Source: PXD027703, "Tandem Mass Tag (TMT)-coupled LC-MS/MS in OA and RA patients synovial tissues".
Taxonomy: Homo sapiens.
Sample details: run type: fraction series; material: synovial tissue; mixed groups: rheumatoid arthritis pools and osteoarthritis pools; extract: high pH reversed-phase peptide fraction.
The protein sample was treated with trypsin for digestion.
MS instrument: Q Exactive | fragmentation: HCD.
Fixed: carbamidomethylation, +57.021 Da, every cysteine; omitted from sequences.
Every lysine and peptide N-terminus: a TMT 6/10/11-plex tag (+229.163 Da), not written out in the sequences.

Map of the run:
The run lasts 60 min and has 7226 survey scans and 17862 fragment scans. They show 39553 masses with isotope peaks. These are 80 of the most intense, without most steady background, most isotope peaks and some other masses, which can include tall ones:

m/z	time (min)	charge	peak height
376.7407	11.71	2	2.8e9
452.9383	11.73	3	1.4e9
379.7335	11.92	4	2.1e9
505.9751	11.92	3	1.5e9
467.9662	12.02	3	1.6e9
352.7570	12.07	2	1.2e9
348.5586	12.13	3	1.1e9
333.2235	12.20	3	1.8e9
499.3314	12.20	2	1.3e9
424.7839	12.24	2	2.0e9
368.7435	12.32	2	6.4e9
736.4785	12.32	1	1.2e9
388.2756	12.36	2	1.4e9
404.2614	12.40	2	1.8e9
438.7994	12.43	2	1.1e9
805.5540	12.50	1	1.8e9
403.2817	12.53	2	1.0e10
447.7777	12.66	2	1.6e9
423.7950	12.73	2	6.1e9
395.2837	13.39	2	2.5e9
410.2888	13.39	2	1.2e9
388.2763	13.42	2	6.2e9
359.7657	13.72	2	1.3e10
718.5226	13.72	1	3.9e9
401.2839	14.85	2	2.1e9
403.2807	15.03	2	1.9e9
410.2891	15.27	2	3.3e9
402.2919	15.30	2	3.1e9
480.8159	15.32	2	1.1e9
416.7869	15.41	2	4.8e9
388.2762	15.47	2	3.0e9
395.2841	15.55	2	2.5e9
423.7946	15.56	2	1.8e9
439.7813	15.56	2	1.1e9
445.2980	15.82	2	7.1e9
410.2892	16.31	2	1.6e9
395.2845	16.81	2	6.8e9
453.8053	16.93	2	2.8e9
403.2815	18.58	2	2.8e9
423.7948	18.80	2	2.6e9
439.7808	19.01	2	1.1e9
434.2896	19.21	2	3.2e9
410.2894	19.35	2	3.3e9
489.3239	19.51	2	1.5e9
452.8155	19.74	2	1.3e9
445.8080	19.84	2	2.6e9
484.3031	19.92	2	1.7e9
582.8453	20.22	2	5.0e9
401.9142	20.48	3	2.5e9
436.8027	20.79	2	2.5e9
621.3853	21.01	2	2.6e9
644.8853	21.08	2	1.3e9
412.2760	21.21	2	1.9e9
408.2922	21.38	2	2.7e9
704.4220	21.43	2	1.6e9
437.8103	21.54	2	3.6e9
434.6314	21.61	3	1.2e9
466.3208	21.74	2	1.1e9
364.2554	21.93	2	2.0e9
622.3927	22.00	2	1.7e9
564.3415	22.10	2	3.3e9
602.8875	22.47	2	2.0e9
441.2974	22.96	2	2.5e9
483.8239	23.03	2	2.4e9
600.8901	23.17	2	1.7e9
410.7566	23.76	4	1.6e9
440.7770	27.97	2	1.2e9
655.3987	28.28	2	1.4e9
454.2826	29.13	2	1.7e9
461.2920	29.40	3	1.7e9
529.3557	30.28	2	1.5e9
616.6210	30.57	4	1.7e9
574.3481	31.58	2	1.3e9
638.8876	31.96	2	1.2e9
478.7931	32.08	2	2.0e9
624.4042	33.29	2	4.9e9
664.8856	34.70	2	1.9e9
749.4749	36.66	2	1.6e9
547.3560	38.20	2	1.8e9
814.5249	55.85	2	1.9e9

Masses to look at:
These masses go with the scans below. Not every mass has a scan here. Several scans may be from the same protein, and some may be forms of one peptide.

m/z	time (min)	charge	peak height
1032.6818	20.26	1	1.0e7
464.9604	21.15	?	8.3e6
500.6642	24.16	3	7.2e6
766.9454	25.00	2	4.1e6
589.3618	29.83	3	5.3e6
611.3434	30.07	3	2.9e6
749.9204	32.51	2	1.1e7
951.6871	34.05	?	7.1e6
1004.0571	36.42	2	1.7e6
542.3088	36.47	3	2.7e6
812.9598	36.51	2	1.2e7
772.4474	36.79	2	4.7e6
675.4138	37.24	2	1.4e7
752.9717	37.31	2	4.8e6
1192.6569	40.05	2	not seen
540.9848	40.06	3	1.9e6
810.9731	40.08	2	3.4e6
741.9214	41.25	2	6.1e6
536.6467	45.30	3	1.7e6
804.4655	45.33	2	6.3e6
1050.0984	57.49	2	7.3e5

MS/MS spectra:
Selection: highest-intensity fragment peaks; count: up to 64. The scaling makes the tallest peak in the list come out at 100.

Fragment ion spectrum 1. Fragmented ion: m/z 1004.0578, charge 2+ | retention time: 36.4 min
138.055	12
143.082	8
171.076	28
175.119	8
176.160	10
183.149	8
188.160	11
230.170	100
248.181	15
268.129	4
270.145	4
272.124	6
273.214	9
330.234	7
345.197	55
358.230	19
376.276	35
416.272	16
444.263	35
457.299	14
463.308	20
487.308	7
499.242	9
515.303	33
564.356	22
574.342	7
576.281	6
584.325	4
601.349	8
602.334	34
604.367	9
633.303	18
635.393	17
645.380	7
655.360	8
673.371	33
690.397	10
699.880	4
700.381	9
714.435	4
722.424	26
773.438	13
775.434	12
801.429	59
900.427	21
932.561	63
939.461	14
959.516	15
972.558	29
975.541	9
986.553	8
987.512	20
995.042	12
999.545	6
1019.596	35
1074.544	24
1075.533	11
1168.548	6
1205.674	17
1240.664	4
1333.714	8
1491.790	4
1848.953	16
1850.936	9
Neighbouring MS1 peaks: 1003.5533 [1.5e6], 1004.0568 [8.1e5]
Ions assigned:
- y1, 376.276
- y2, 463.308
- y3, 564.356
- y4, 635.393
- y5, 722.424
- y7, 932.561
- y8, 1019.596
- y9, 1205.674
- y12, 1491.790
- b1, 345.197
- b2, 444.263
- b3, 515.303
- b4, 602.334
- b5, 673.371
- b6, 801.429
- b7, 987.512
- b8, 1074.544
- b4-H2O, 584.325
- b5-H2O, 655.360
- a2, 416.272
- a3, 487.308
- a4, 574.342
- a5, 645.380
- a6, 773.438
- a7, 959.516
- precursor-NH3++, 995.042
- tag ion, 230.170
Best match: DVASAQWSPLSATSK isolated at M+1, near certain, 99%
From: Titin (TTN, Q8WZ42)

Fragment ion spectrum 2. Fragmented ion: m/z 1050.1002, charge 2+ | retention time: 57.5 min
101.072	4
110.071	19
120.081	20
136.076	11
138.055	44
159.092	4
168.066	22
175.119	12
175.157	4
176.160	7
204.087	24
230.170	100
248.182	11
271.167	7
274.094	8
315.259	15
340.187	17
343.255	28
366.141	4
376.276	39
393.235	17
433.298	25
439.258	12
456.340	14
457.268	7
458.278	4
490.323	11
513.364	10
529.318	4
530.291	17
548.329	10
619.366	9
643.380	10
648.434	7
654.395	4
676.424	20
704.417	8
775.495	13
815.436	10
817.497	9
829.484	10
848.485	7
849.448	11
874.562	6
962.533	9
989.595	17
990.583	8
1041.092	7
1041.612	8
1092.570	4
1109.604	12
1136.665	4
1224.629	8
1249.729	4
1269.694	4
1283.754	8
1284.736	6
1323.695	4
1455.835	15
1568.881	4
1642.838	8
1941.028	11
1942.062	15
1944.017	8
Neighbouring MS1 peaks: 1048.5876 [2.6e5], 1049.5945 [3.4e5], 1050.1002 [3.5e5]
Ions assigned:
- y1, 376.276
- y2, 490.323
- y3, 619.366
- y5, 849.448
- y6, 962.533
- y7, 1109.604
- y8, 1224.629
- y9, 1323.695
- y12, 1642.838
- b1, 343.255
- b2, 456.340
- b3, 513.364
- b4, 676.424
- b5, 775.495
- b6, 874.562
- b7, 989.595
- b8, 1136.665
- b9, 1249.729
- y7-NH3, 1092.570
- a1, 315.259
- a4, 648.434
- precursor-NH3++, 1041.092
- immonium F, 120.081
- immonium Y, 136.076
- tag ion, 230.170
Best match: IIGYVVDFLTEENK isolated at M+1, near certain, 99%
From: Titin (TTN, Q8WZ42)

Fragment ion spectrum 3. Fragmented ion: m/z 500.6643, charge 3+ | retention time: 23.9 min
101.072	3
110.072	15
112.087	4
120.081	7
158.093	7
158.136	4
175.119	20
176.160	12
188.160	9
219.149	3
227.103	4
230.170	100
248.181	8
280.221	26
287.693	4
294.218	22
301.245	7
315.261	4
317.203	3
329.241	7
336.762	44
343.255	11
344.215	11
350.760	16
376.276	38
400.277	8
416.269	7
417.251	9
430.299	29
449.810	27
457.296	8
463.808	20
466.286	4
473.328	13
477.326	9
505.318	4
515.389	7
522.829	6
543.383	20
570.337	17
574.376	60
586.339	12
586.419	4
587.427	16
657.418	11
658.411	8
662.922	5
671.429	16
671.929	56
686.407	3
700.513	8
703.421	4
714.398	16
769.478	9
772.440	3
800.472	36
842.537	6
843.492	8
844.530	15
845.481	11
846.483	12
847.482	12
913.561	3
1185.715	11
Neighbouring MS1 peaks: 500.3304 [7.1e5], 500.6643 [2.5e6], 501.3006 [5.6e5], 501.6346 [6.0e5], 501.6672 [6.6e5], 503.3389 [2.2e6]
Ions assigned:
- y1, 376.276
- y2, 477.326
- y3, 574.376
- y3++, 287.693
- y4, 703.421
- y5, 800.472
- y6, 913.561
- b1, 587.427
- b1++, 294.218
- b2, 700.513
- b2++, 350.760
- b4++, 463.808
- tag ion, 230.170
Best match: KIPEPTK, near certain, 99%
From: Titin (TTN, Q8WZ42)

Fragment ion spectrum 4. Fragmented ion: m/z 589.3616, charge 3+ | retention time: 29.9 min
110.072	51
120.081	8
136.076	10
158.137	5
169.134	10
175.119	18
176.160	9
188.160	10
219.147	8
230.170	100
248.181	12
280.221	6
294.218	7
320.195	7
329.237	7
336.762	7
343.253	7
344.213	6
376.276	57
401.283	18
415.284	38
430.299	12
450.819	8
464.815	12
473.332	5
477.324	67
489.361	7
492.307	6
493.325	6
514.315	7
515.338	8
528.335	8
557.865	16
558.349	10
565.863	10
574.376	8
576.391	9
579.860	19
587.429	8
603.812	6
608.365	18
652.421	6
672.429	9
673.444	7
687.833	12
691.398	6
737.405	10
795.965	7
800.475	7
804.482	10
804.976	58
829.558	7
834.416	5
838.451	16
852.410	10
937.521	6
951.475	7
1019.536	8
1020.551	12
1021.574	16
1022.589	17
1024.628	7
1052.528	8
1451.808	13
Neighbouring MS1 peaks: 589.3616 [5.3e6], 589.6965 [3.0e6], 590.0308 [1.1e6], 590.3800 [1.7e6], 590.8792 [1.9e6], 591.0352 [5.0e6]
Ions assigned:
- y1, 376.276
- y2, 477.324
- y3, 608.365
- y4, 737.405
- y5, 838.451
- y6, 937.521
- b1, 587.429
- b1++, 294.218
- b3, 829.558
- b3++, 415.284
- b4++, 464.815
- b5++, 515.338
- b6++, 579.860
- tag ion, 230.170
Best match: KLEVTEMTK, near certain, 99%
From: Titin (TTN, Q8WZ42)

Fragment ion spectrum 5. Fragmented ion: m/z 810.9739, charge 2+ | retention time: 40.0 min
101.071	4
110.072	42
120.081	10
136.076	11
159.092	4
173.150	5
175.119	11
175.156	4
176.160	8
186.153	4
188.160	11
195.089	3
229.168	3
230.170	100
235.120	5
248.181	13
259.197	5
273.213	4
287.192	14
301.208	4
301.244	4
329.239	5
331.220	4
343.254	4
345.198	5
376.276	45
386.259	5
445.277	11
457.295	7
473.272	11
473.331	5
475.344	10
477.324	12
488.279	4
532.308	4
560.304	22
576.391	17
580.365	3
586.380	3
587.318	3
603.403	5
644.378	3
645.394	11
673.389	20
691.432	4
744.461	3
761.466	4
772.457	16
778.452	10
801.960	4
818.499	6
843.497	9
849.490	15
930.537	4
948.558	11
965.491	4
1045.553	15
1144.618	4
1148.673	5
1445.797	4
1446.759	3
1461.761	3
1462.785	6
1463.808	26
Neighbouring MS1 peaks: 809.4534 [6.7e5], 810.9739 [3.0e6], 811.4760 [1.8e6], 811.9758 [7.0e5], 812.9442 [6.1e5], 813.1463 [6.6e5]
Ions assigned:
- y1, 376.276
- y2, 477.324
- y3, 576.391
- y5, 778.452
- y6, 849.490
- y7, 948.558
- y9, 1148.673
- b1, 287.192
- b2, 473.272
- b3, 560.304
- b4, 673.389
- b5, 772.457
- b6, 843.497
- b8, 1045.553
- b9, 1144.618
- a1, 259.197
- a2, 445.277
- a3, 532.308
- a4, 645.394
- a5, 744.461
- precursor-H2O++, 801.960
- immonium W, 159.092
- tag ion, 230.170
Best match: GWSIVASDVTK, near certain, 99%
From: Titin (TTN, Q8WZ42)

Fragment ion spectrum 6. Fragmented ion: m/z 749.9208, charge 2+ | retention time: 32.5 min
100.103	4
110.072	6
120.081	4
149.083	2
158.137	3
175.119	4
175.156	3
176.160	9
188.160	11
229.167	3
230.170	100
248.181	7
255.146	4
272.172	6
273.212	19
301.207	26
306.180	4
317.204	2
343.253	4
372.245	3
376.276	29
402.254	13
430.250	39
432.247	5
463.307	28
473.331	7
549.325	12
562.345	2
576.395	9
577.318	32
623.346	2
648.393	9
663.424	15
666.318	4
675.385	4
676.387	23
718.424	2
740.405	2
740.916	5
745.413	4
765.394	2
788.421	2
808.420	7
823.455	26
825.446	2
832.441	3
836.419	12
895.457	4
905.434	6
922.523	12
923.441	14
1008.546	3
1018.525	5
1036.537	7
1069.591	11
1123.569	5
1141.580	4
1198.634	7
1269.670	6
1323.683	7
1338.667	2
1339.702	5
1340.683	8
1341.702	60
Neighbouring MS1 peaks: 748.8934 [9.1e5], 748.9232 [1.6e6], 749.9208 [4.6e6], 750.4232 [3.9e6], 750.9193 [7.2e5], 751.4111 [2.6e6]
Ions assigned:
- y1, 376.276
- y2, 463.307
- y3, 576.395
- y4, 663.424
- y5, 823.455
- y6, 922.523
- y7, 1069.591
- y8, 1198.634
- b1, 301.207
- b2, 430.250
- b3, 577.318
- b4, 676.387
- b5, 836.419
- b6, 923.441
- b7, 1036.537
- b8, 1123.569
- b6-H2O, 905.434
- b7-H2O, 1018.525
- a1, 273.212
- a2, 402.254
- a3, 549.325
- a4, 648.393
- a5, 808.420
- a6, 895.457
- a7, 1008.546
- precursor-H2O++, 740.916
- immonium F, 120.081
- tag ion, 230.170
Best match: AEFVCSISK, near certain, 99%
From: Titin (TTN, Q8WZ42)

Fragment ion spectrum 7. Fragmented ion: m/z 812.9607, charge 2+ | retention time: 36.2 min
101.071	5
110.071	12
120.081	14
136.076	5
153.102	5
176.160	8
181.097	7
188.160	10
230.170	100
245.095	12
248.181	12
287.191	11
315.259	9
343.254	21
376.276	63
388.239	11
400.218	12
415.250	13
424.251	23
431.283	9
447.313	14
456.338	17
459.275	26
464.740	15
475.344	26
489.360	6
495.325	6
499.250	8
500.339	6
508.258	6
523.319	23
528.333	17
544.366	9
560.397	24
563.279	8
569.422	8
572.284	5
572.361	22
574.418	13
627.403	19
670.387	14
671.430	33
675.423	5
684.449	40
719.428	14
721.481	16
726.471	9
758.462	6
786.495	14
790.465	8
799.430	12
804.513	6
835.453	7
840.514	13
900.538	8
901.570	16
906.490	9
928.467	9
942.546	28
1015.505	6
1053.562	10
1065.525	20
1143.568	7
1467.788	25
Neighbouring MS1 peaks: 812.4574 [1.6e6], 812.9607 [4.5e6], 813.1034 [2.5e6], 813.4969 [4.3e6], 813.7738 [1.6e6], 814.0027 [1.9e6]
Ions assigned:
- y1, 376.276
- y2, 447.313
- y3, 560.397
- y4, 675.423
- y5, 835.453
- y6, 906.490
- y7, 1053.562
- b1, 287.191
- b2, 388.239
- b3, 459.275
- b4, 572.361
- b5, 719.428
- b6, 790.465
- b8, 1065.525
- a3, 431.283
- a4, 544.366
- immonium F, 120.081
- tag ion, 230.170
Best match: GTAIFACDIAK, near certain, 99%
From: Titin (TTN, Q8WZ42)
Likely interfering peptide: GHVFEESQVAGTPM(+15.99)FVVK (3+, m/z 812.77): b2 424.251, y2 475.344, b3 523.319, b4 670.387, y4 721.481, b5 799.430, b6 928.467, b7 1015.505, b8 1143.568

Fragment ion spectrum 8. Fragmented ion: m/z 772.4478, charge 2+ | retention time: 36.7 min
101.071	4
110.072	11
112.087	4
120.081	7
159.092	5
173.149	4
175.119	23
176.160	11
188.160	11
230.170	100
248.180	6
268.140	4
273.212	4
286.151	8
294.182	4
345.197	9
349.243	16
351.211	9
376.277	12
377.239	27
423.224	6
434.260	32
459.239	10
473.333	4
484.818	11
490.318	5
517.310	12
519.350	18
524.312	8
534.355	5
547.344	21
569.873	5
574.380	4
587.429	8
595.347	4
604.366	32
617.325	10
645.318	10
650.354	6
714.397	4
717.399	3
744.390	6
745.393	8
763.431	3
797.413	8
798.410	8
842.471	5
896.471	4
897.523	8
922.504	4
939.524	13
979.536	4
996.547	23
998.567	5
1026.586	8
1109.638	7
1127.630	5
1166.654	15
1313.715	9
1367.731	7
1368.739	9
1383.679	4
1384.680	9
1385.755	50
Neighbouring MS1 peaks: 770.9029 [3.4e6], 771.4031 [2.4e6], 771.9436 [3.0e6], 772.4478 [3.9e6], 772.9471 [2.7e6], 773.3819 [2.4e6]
Ions assigned:
- y1, 175.119
- y4, 517.310
- y7, 842.471
- y8, 939.524
- y9, 996.547
- y10, 1109.638
- y11, 1166.654
- b1, 377.239
- b2, 434.260
- b3, 547.344
- b4, 604.366
- b8, 1026.586
- b9, 1127.630
- y2-NH3, 286.151
- y8-NH3, 922.504
- a1, 349.243
- a3, 519.350
- precursor-NH3++, 763.431
- int. PPV, 294.182
- int. PPVE, 423.224
- immonium Q, 101.071
- immonium R-NH3, 112.087
- immonium F, 120.081
- tag ion, 230.170
Best match: FGIGPPVETIQR isolated at M+1, near certain, 99%
From: Titin (TTN, Q8WZ42)

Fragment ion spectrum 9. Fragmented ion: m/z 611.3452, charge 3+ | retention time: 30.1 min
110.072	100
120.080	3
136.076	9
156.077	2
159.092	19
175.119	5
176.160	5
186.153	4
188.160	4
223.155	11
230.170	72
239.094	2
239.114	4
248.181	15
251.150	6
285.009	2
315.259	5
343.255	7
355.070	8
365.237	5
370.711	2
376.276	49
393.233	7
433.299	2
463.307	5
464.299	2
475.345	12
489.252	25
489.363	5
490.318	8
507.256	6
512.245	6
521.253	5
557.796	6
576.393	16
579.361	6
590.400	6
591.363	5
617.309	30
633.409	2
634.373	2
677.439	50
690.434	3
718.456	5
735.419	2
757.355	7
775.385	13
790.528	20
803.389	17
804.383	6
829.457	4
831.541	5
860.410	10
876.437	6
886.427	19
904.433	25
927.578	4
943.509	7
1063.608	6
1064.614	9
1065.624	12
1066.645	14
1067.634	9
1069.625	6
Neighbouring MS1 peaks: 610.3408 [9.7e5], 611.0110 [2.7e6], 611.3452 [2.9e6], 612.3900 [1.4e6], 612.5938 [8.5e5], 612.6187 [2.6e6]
Ions assigned:
- y1, 376.276
- y2, 475.345
- y3, 576.393
- y4, 677.439
- y5, 790.528
- y6, 927.578
- y6++, 464.299
- b3, 489.252
- b4, 617.309
- b5, 803.389
- b6, 904.433
- b7++, 521.253
- b6-H2O, 886.427
- b7-H2O++, 512.245
- a6, 876.437
- int. HI-CO, 223.155
- int. TH, 239.114
- int. HI, 251.150
- immonium H, 110.072
- immonium W, 159.092
- tag ion, 230.170
Best match: GSDQWTHITTVK isolated at M+1, near certain, 99%
From: Titin (TTN, Q8WZ42)

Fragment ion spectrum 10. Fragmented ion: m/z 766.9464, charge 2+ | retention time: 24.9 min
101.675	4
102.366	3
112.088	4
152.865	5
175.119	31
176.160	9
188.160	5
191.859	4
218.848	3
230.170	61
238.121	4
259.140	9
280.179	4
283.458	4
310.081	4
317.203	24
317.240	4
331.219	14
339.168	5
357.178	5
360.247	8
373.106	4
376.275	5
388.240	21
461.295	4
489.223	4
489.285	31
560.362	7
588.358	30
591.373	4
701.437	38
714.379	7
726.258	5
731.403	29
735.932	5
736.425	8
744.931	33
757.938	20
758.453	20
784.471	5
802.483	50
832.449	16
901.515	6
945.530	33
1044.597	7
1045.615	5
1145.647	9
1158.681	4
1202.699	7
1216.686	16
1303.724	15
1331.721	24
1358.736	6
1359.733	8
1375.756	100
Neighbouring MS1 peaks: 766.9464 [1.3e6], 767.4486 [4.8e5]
Ions assigned:
- y1, 175.119
- y7, 731.403
- y8, 832.449
- y9, 945.530
- y10, 1044.597
- y11, 1145.647
- y12, 1216.686
- b1, 317.203
- b2, 388.240
- b3, 489.285
- b4, 588.358
- b5, 701.437
- b6, 802.483
- y2-NH3, 259.140
- y7-NH3, 714.379
- b6-H2O, 784.471
- a2, 360.247
- a3, 461.295
- a4, 560.362
- precursor-H2O++, 757.938
- int. TPGT, 357.178
- immonium R-NH3, 112.088
- tag ion, 230.170
Best match: SATVLTPGTTVTR, near certain, 99%
From: Titin (TTN, Q8WZ42)

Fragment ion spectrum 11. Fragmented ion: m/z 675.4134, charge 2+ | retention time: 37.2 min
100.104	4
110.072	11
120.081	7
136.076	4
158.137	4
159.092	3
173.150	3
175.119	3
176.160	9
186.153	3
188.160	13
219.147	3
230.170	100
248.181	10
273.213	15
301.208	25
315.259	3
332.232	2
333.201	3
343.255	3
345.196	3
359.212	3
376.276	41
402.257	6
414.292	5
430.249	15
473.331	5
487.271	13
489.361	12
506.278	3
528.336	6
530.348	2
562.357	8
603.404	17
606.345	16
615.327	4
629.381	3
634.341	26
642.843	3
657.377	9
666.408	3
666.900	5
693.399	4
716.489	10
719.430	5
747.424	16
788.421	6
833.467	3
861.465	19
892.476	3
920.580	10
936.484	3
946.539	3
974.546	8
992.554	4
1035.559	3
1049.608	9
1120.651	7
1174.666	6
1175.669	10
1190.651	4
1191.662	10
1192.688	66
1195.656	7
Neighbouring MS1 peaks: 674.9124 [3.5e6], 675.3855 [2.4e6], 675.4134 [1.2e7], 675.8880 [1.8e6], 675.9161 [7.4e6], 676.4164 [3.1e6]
Ions assigned:
- y1, 376.276
- y2, 489.361
- y3, 603.404
- y4, 716.489
- y6, 920.580
- y7, 1049.608
- b1, 301.208
- b2, 430.249
- b3, 487.271
- b4, 634.341
- b5, 747.424
- b6, 861.465
- b7, 974.546
- a1, 273.213
- a2, 402.257
- a4, 606.345
- a5, 719.430
- a6, 833.467
- precursor-H2O++, 666.408
- precursor-NH3++, 666.900
- immonium F, 120.081
- tag ion, 230.170
Best match: AEGFINLK, near certain, 99%
From: Titin (TTN, Q8WZ42)

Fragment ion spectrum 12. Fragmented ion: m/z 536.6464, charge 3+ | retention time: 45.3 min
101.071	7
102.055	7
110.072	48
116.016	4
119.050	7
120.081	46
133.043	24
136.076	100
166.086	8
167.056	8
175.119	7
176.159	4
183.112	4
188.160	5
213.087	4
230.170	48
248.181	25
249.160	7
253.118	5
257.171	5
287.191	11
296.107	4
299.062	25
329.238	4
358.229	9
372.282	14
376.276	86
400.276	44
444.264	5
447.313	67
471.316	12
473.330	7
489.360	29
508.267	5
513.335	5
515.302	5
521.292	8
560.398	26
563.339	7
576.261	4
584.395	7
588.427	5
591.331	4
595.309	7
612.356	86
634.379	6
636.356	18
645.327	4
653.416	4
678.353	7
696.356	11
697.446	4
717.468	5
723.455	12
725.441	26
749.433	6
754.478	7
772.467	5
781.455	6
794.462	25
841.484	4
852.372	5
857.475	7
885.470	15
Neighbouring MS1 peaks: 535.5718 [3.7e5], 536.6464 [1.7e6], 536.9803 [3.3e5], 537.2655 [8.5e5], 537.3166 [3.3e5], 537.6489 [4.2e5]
Ions assigned:
- y1, 376.276
- y2, 447.313
- y3, 560.398
- y4, 723.455
- b1, 287.191
- b2, 400.276
- b4, 612.356
- b5, 725.441
- b6, 885.470
- a2, 372.282
- a5, 697.446
- a6, 857.475
- int. PD, 213.087
- immonium C(cam), 133.043
- immonium Y, 136.076
- tag ion, 230.170
Best match: GLPDLCYLAK, near certain, 99%
From: Titin (TTN, Q8WZ42)
Likely interfering peptide: CEGFELHFWR (3+, m/z 537.27): y1 175.119, y3 508.267, b3 576.261, y4 645.327, b5 852.372

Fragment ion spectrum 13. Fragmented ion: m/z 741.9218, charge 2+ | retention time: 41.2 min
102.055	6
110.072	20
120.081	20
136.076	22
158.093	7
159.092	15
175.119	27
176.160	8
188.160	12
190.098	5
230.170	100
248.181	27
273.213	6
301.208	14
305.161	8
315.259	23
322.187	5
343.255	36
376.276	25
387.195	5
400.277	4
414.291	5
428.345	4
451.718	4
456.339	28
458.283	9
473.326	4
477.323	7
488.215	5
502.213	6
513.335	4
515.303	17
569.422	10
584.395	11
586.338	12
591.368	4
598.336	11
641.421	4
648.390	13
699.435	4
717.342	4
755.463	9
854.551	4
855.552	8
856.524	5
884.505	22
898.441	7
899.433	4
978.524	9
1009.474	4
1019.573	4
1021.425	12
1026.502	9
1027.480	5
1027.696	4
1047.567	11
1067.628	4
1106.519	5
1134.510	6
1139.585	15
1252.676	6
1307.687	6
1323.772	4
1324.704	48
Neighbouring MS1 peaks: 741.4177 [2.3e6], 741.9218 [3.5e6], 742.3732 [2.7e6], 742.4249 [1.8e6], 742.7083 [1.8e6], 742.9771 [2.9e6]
Ions assigned:
- y1, 175.119
- y2, 322.187
- y4, 598.336
- y7, 898.441
- y8, 1026.502
- y9, 1139.585
- b1, 343.255
- b2, 456.339
- b3, 584.395
- b4, 641.421
- b5, 755.463
- b6, 884.505
- b7, 1047.567
- y1-NH3, 158.093
- y2-NH3, 305.161
- y8-NH3, 1009.474
- a1, 315.259
- a2, 428.345
- a7, 1019.573
- immonium E, 102.055
- immonium F, 120.081
- immonium Y, 136.076
- tag ion, 230.170
Best match: LIQGNEYIFR isolated at M+1, near certain, 99%
From: Titin (TTN, Q8WZ42)

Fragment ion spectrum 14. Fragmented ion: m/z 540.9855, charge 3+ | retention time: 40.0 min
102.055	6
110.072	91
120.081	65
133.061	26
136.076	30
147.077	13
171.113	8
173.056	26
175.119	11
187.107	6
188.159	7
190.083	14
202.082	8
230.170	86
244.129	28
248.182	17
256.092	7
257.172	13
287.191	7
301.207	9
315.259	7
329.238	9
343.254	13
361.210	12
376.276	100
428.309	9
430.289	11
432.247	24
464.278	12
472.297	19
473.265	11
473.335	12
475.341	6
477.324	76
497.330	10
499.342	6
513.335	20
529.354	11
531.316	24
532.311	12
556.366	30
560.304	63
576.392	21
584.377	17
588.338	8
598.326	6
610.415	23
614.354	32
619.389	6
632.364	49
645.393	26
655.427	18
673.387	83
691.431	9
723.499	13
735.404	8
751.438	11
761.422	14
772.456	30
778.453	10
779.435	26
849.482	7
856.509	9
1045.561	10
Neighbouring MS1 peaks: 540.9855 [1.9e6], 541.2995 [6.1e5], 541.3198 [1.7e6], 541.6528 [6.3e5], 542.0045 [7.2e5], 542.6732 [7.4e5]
The same neutral mass as scan 5, at another charge and at about the same time. The peaks in common include scan 5's b4, b5, b8, y1, y2, y3, y5 and y6.
Ions assigned:
- y1, 376.276
- y2, 477.324
- y3, 576.392
- y5, 778.453
- y6, 849.482
- b1, 287.191
- b3, 560.304
- b4, 673.387
- b5, 772.456
- b8, 1045.561
- y5-NH3, 761.422
- a3, 532.311
- a4, 645.393
- tag ion, 230.170
Best match: GWSIVASDVTK, near certain, 99%
From: Titin (TTN, Q8WZ42)

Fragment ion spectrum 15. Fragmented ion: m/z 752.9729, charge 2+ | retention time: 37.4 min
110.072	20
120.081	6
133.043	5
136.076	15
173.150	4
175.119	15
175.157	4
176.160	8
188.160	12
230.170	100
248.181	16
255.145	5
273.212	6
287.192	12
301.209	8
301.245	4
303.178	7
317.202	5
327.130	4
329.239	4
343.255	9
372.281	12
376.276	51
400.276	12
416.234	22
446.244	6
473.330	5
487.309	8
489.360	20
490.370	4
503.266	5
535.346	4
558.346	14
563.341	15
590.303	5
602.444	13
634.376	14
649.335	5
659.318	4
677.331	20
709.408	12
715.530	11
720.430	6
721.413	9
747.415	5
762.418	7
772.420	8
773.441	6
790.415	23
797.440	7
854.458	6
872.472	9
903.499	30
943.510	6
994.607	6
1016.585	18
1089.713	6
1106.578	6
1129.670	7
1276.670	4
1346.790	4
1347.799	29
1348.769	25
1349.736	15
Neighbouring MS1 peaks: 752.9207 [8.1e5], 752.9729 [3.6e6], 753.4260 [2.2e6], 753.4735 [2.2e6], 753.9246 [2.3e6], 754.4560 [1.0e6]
Ions assigned:
- y1, 376.276
- y2, 489.360
- y3, 602.444
- y4, 715.530
- y8, 1089.713
- b1, 301.209
- b2, 416.234
- b3, 503.266
- b4, 590.303
- b5, 677.331
- b6, 790.415
- b7, 903.499
- b8, 1016.585
- b9, 1129.670
- b5-H2O, 659.318
- a1, 273.212
- a5, 649.335
- a6, 762.418
- tag ion, 230.170
Best match: ADSSSILIIK, near certain, 99%
From: Titin (TTN, Q8WZ42)

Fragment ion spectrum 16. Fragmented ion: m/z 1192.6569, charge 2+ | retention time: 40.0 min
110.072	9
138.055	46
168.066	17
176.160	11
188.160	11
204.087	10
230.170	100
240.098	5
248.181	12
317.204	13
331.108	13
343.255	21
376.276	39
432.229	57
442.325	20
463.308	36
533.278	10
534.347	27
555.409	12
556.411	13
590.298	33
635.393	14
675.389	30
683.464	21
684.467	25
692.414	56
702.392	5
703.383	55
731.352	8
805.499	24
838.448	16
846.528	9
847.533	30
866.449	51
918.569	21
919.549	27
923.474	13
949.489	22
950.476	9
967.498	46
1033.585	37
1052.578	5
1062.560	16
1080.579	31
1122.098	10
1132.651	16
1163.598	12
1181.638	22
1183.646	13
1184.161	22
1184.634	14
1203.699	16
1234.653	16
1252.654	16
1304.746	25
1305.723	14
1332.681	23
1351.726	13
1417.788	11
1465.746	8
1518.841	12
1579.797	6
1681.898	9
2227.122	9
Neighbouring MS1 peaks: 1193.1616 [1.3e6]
Ions assigned:
- y1, 376.276
- y2, 463.308
- y3, 534.347
- y4, 635.393
- y5, 692.414
- y6, 805.499
- y7, 919.549
- y8, 1033.585
- y9, 1132.651
- y10, 1203.699
- y11, 1304.746
- b1, 317.204
- b2, 432.229
- b3, 533.278
- b4, 590.298
- b5, 703.383
- b6, 866.449
- b7, 967.498
- b8, 1080.579
- b9, 1181.638
- b10, 1252.654
- b11, 1351.726
- b13, 1579.797
- y5-NH3, 675.389
- b7-H2O, 949.489
- b8-H2O, 1062.560
- b9-H2O, 1163.598
- b10-H2O, 1234.653
- a6, 838.448
- a8, 1052.578
- precursor-H2O++, 1183.646
- precursor-NH3++, 1184.161
- tag ion, 230.170
Best match: SDTGLYTITAVNNLGTASK, near certain, 99%
From: Titin (TTN, Q8WZ42)

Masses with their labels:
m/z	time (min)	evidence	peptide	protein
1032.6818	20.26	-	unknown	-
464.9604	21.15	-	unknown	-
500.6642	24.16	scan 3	KIPEPTK	TTN
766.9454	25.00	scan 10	SATVLTPGTTVTR	TTN
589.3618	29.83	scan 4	KLEVTEMTK	TTN
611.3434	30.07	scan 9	GSDQWTHITTVK isolated at M+1	TTN
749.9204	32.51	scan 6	AEFVCSISK	TTN
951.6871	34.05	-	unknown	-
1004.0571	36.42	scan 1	DVASAQWSPLSATSK isolated at M+1	TTN
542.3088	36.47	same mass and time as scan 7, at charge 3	GTAIFACDIAK	TTN
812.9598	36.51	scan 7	GTAIFACDIAK	TTN
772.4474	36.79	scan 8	FGIGPPVETIQR isolated at M+1	TTN
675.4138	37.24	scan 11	AEGFINLK	TTN
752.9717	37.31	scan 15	ADSSSILIIK	TTN
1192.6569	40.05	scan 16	SDTGLYTITAVNNLGTASK	TTN
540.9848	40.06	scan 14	GWSIVASDVTK	TTN
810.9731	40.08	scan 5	GWSIVASDVTK	TTN
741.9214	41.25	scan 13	LIQGNEYIFR isolated at M+1	TTN
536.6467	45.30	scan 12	GLPDLCYLAK	TTN
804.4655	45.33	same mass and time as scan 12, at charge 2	GLPDLCYLAK	TTN
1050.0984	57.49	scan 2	IIGYVVDFLTEENK isolated at M+1	TTN

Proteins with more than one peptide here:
- Scans 1, 2, 3, 4, 5, 6, 7, 8, 9, 10, 11, 12, 13, 14, 15 and 16: 15 peptides of Titin (TTN, Q8WZ42). These scans cover residues 11927-11933, 12248-12258, 13496-13504, 14005-14012, 16918-16929, 17116-17134, 18277-18291, 18974-18984, 19274-19286, 19731-19739, 19877-19886, 20842-20855, 20913-20922, 21463-21472 and 21934-21945 of its 34350 residues.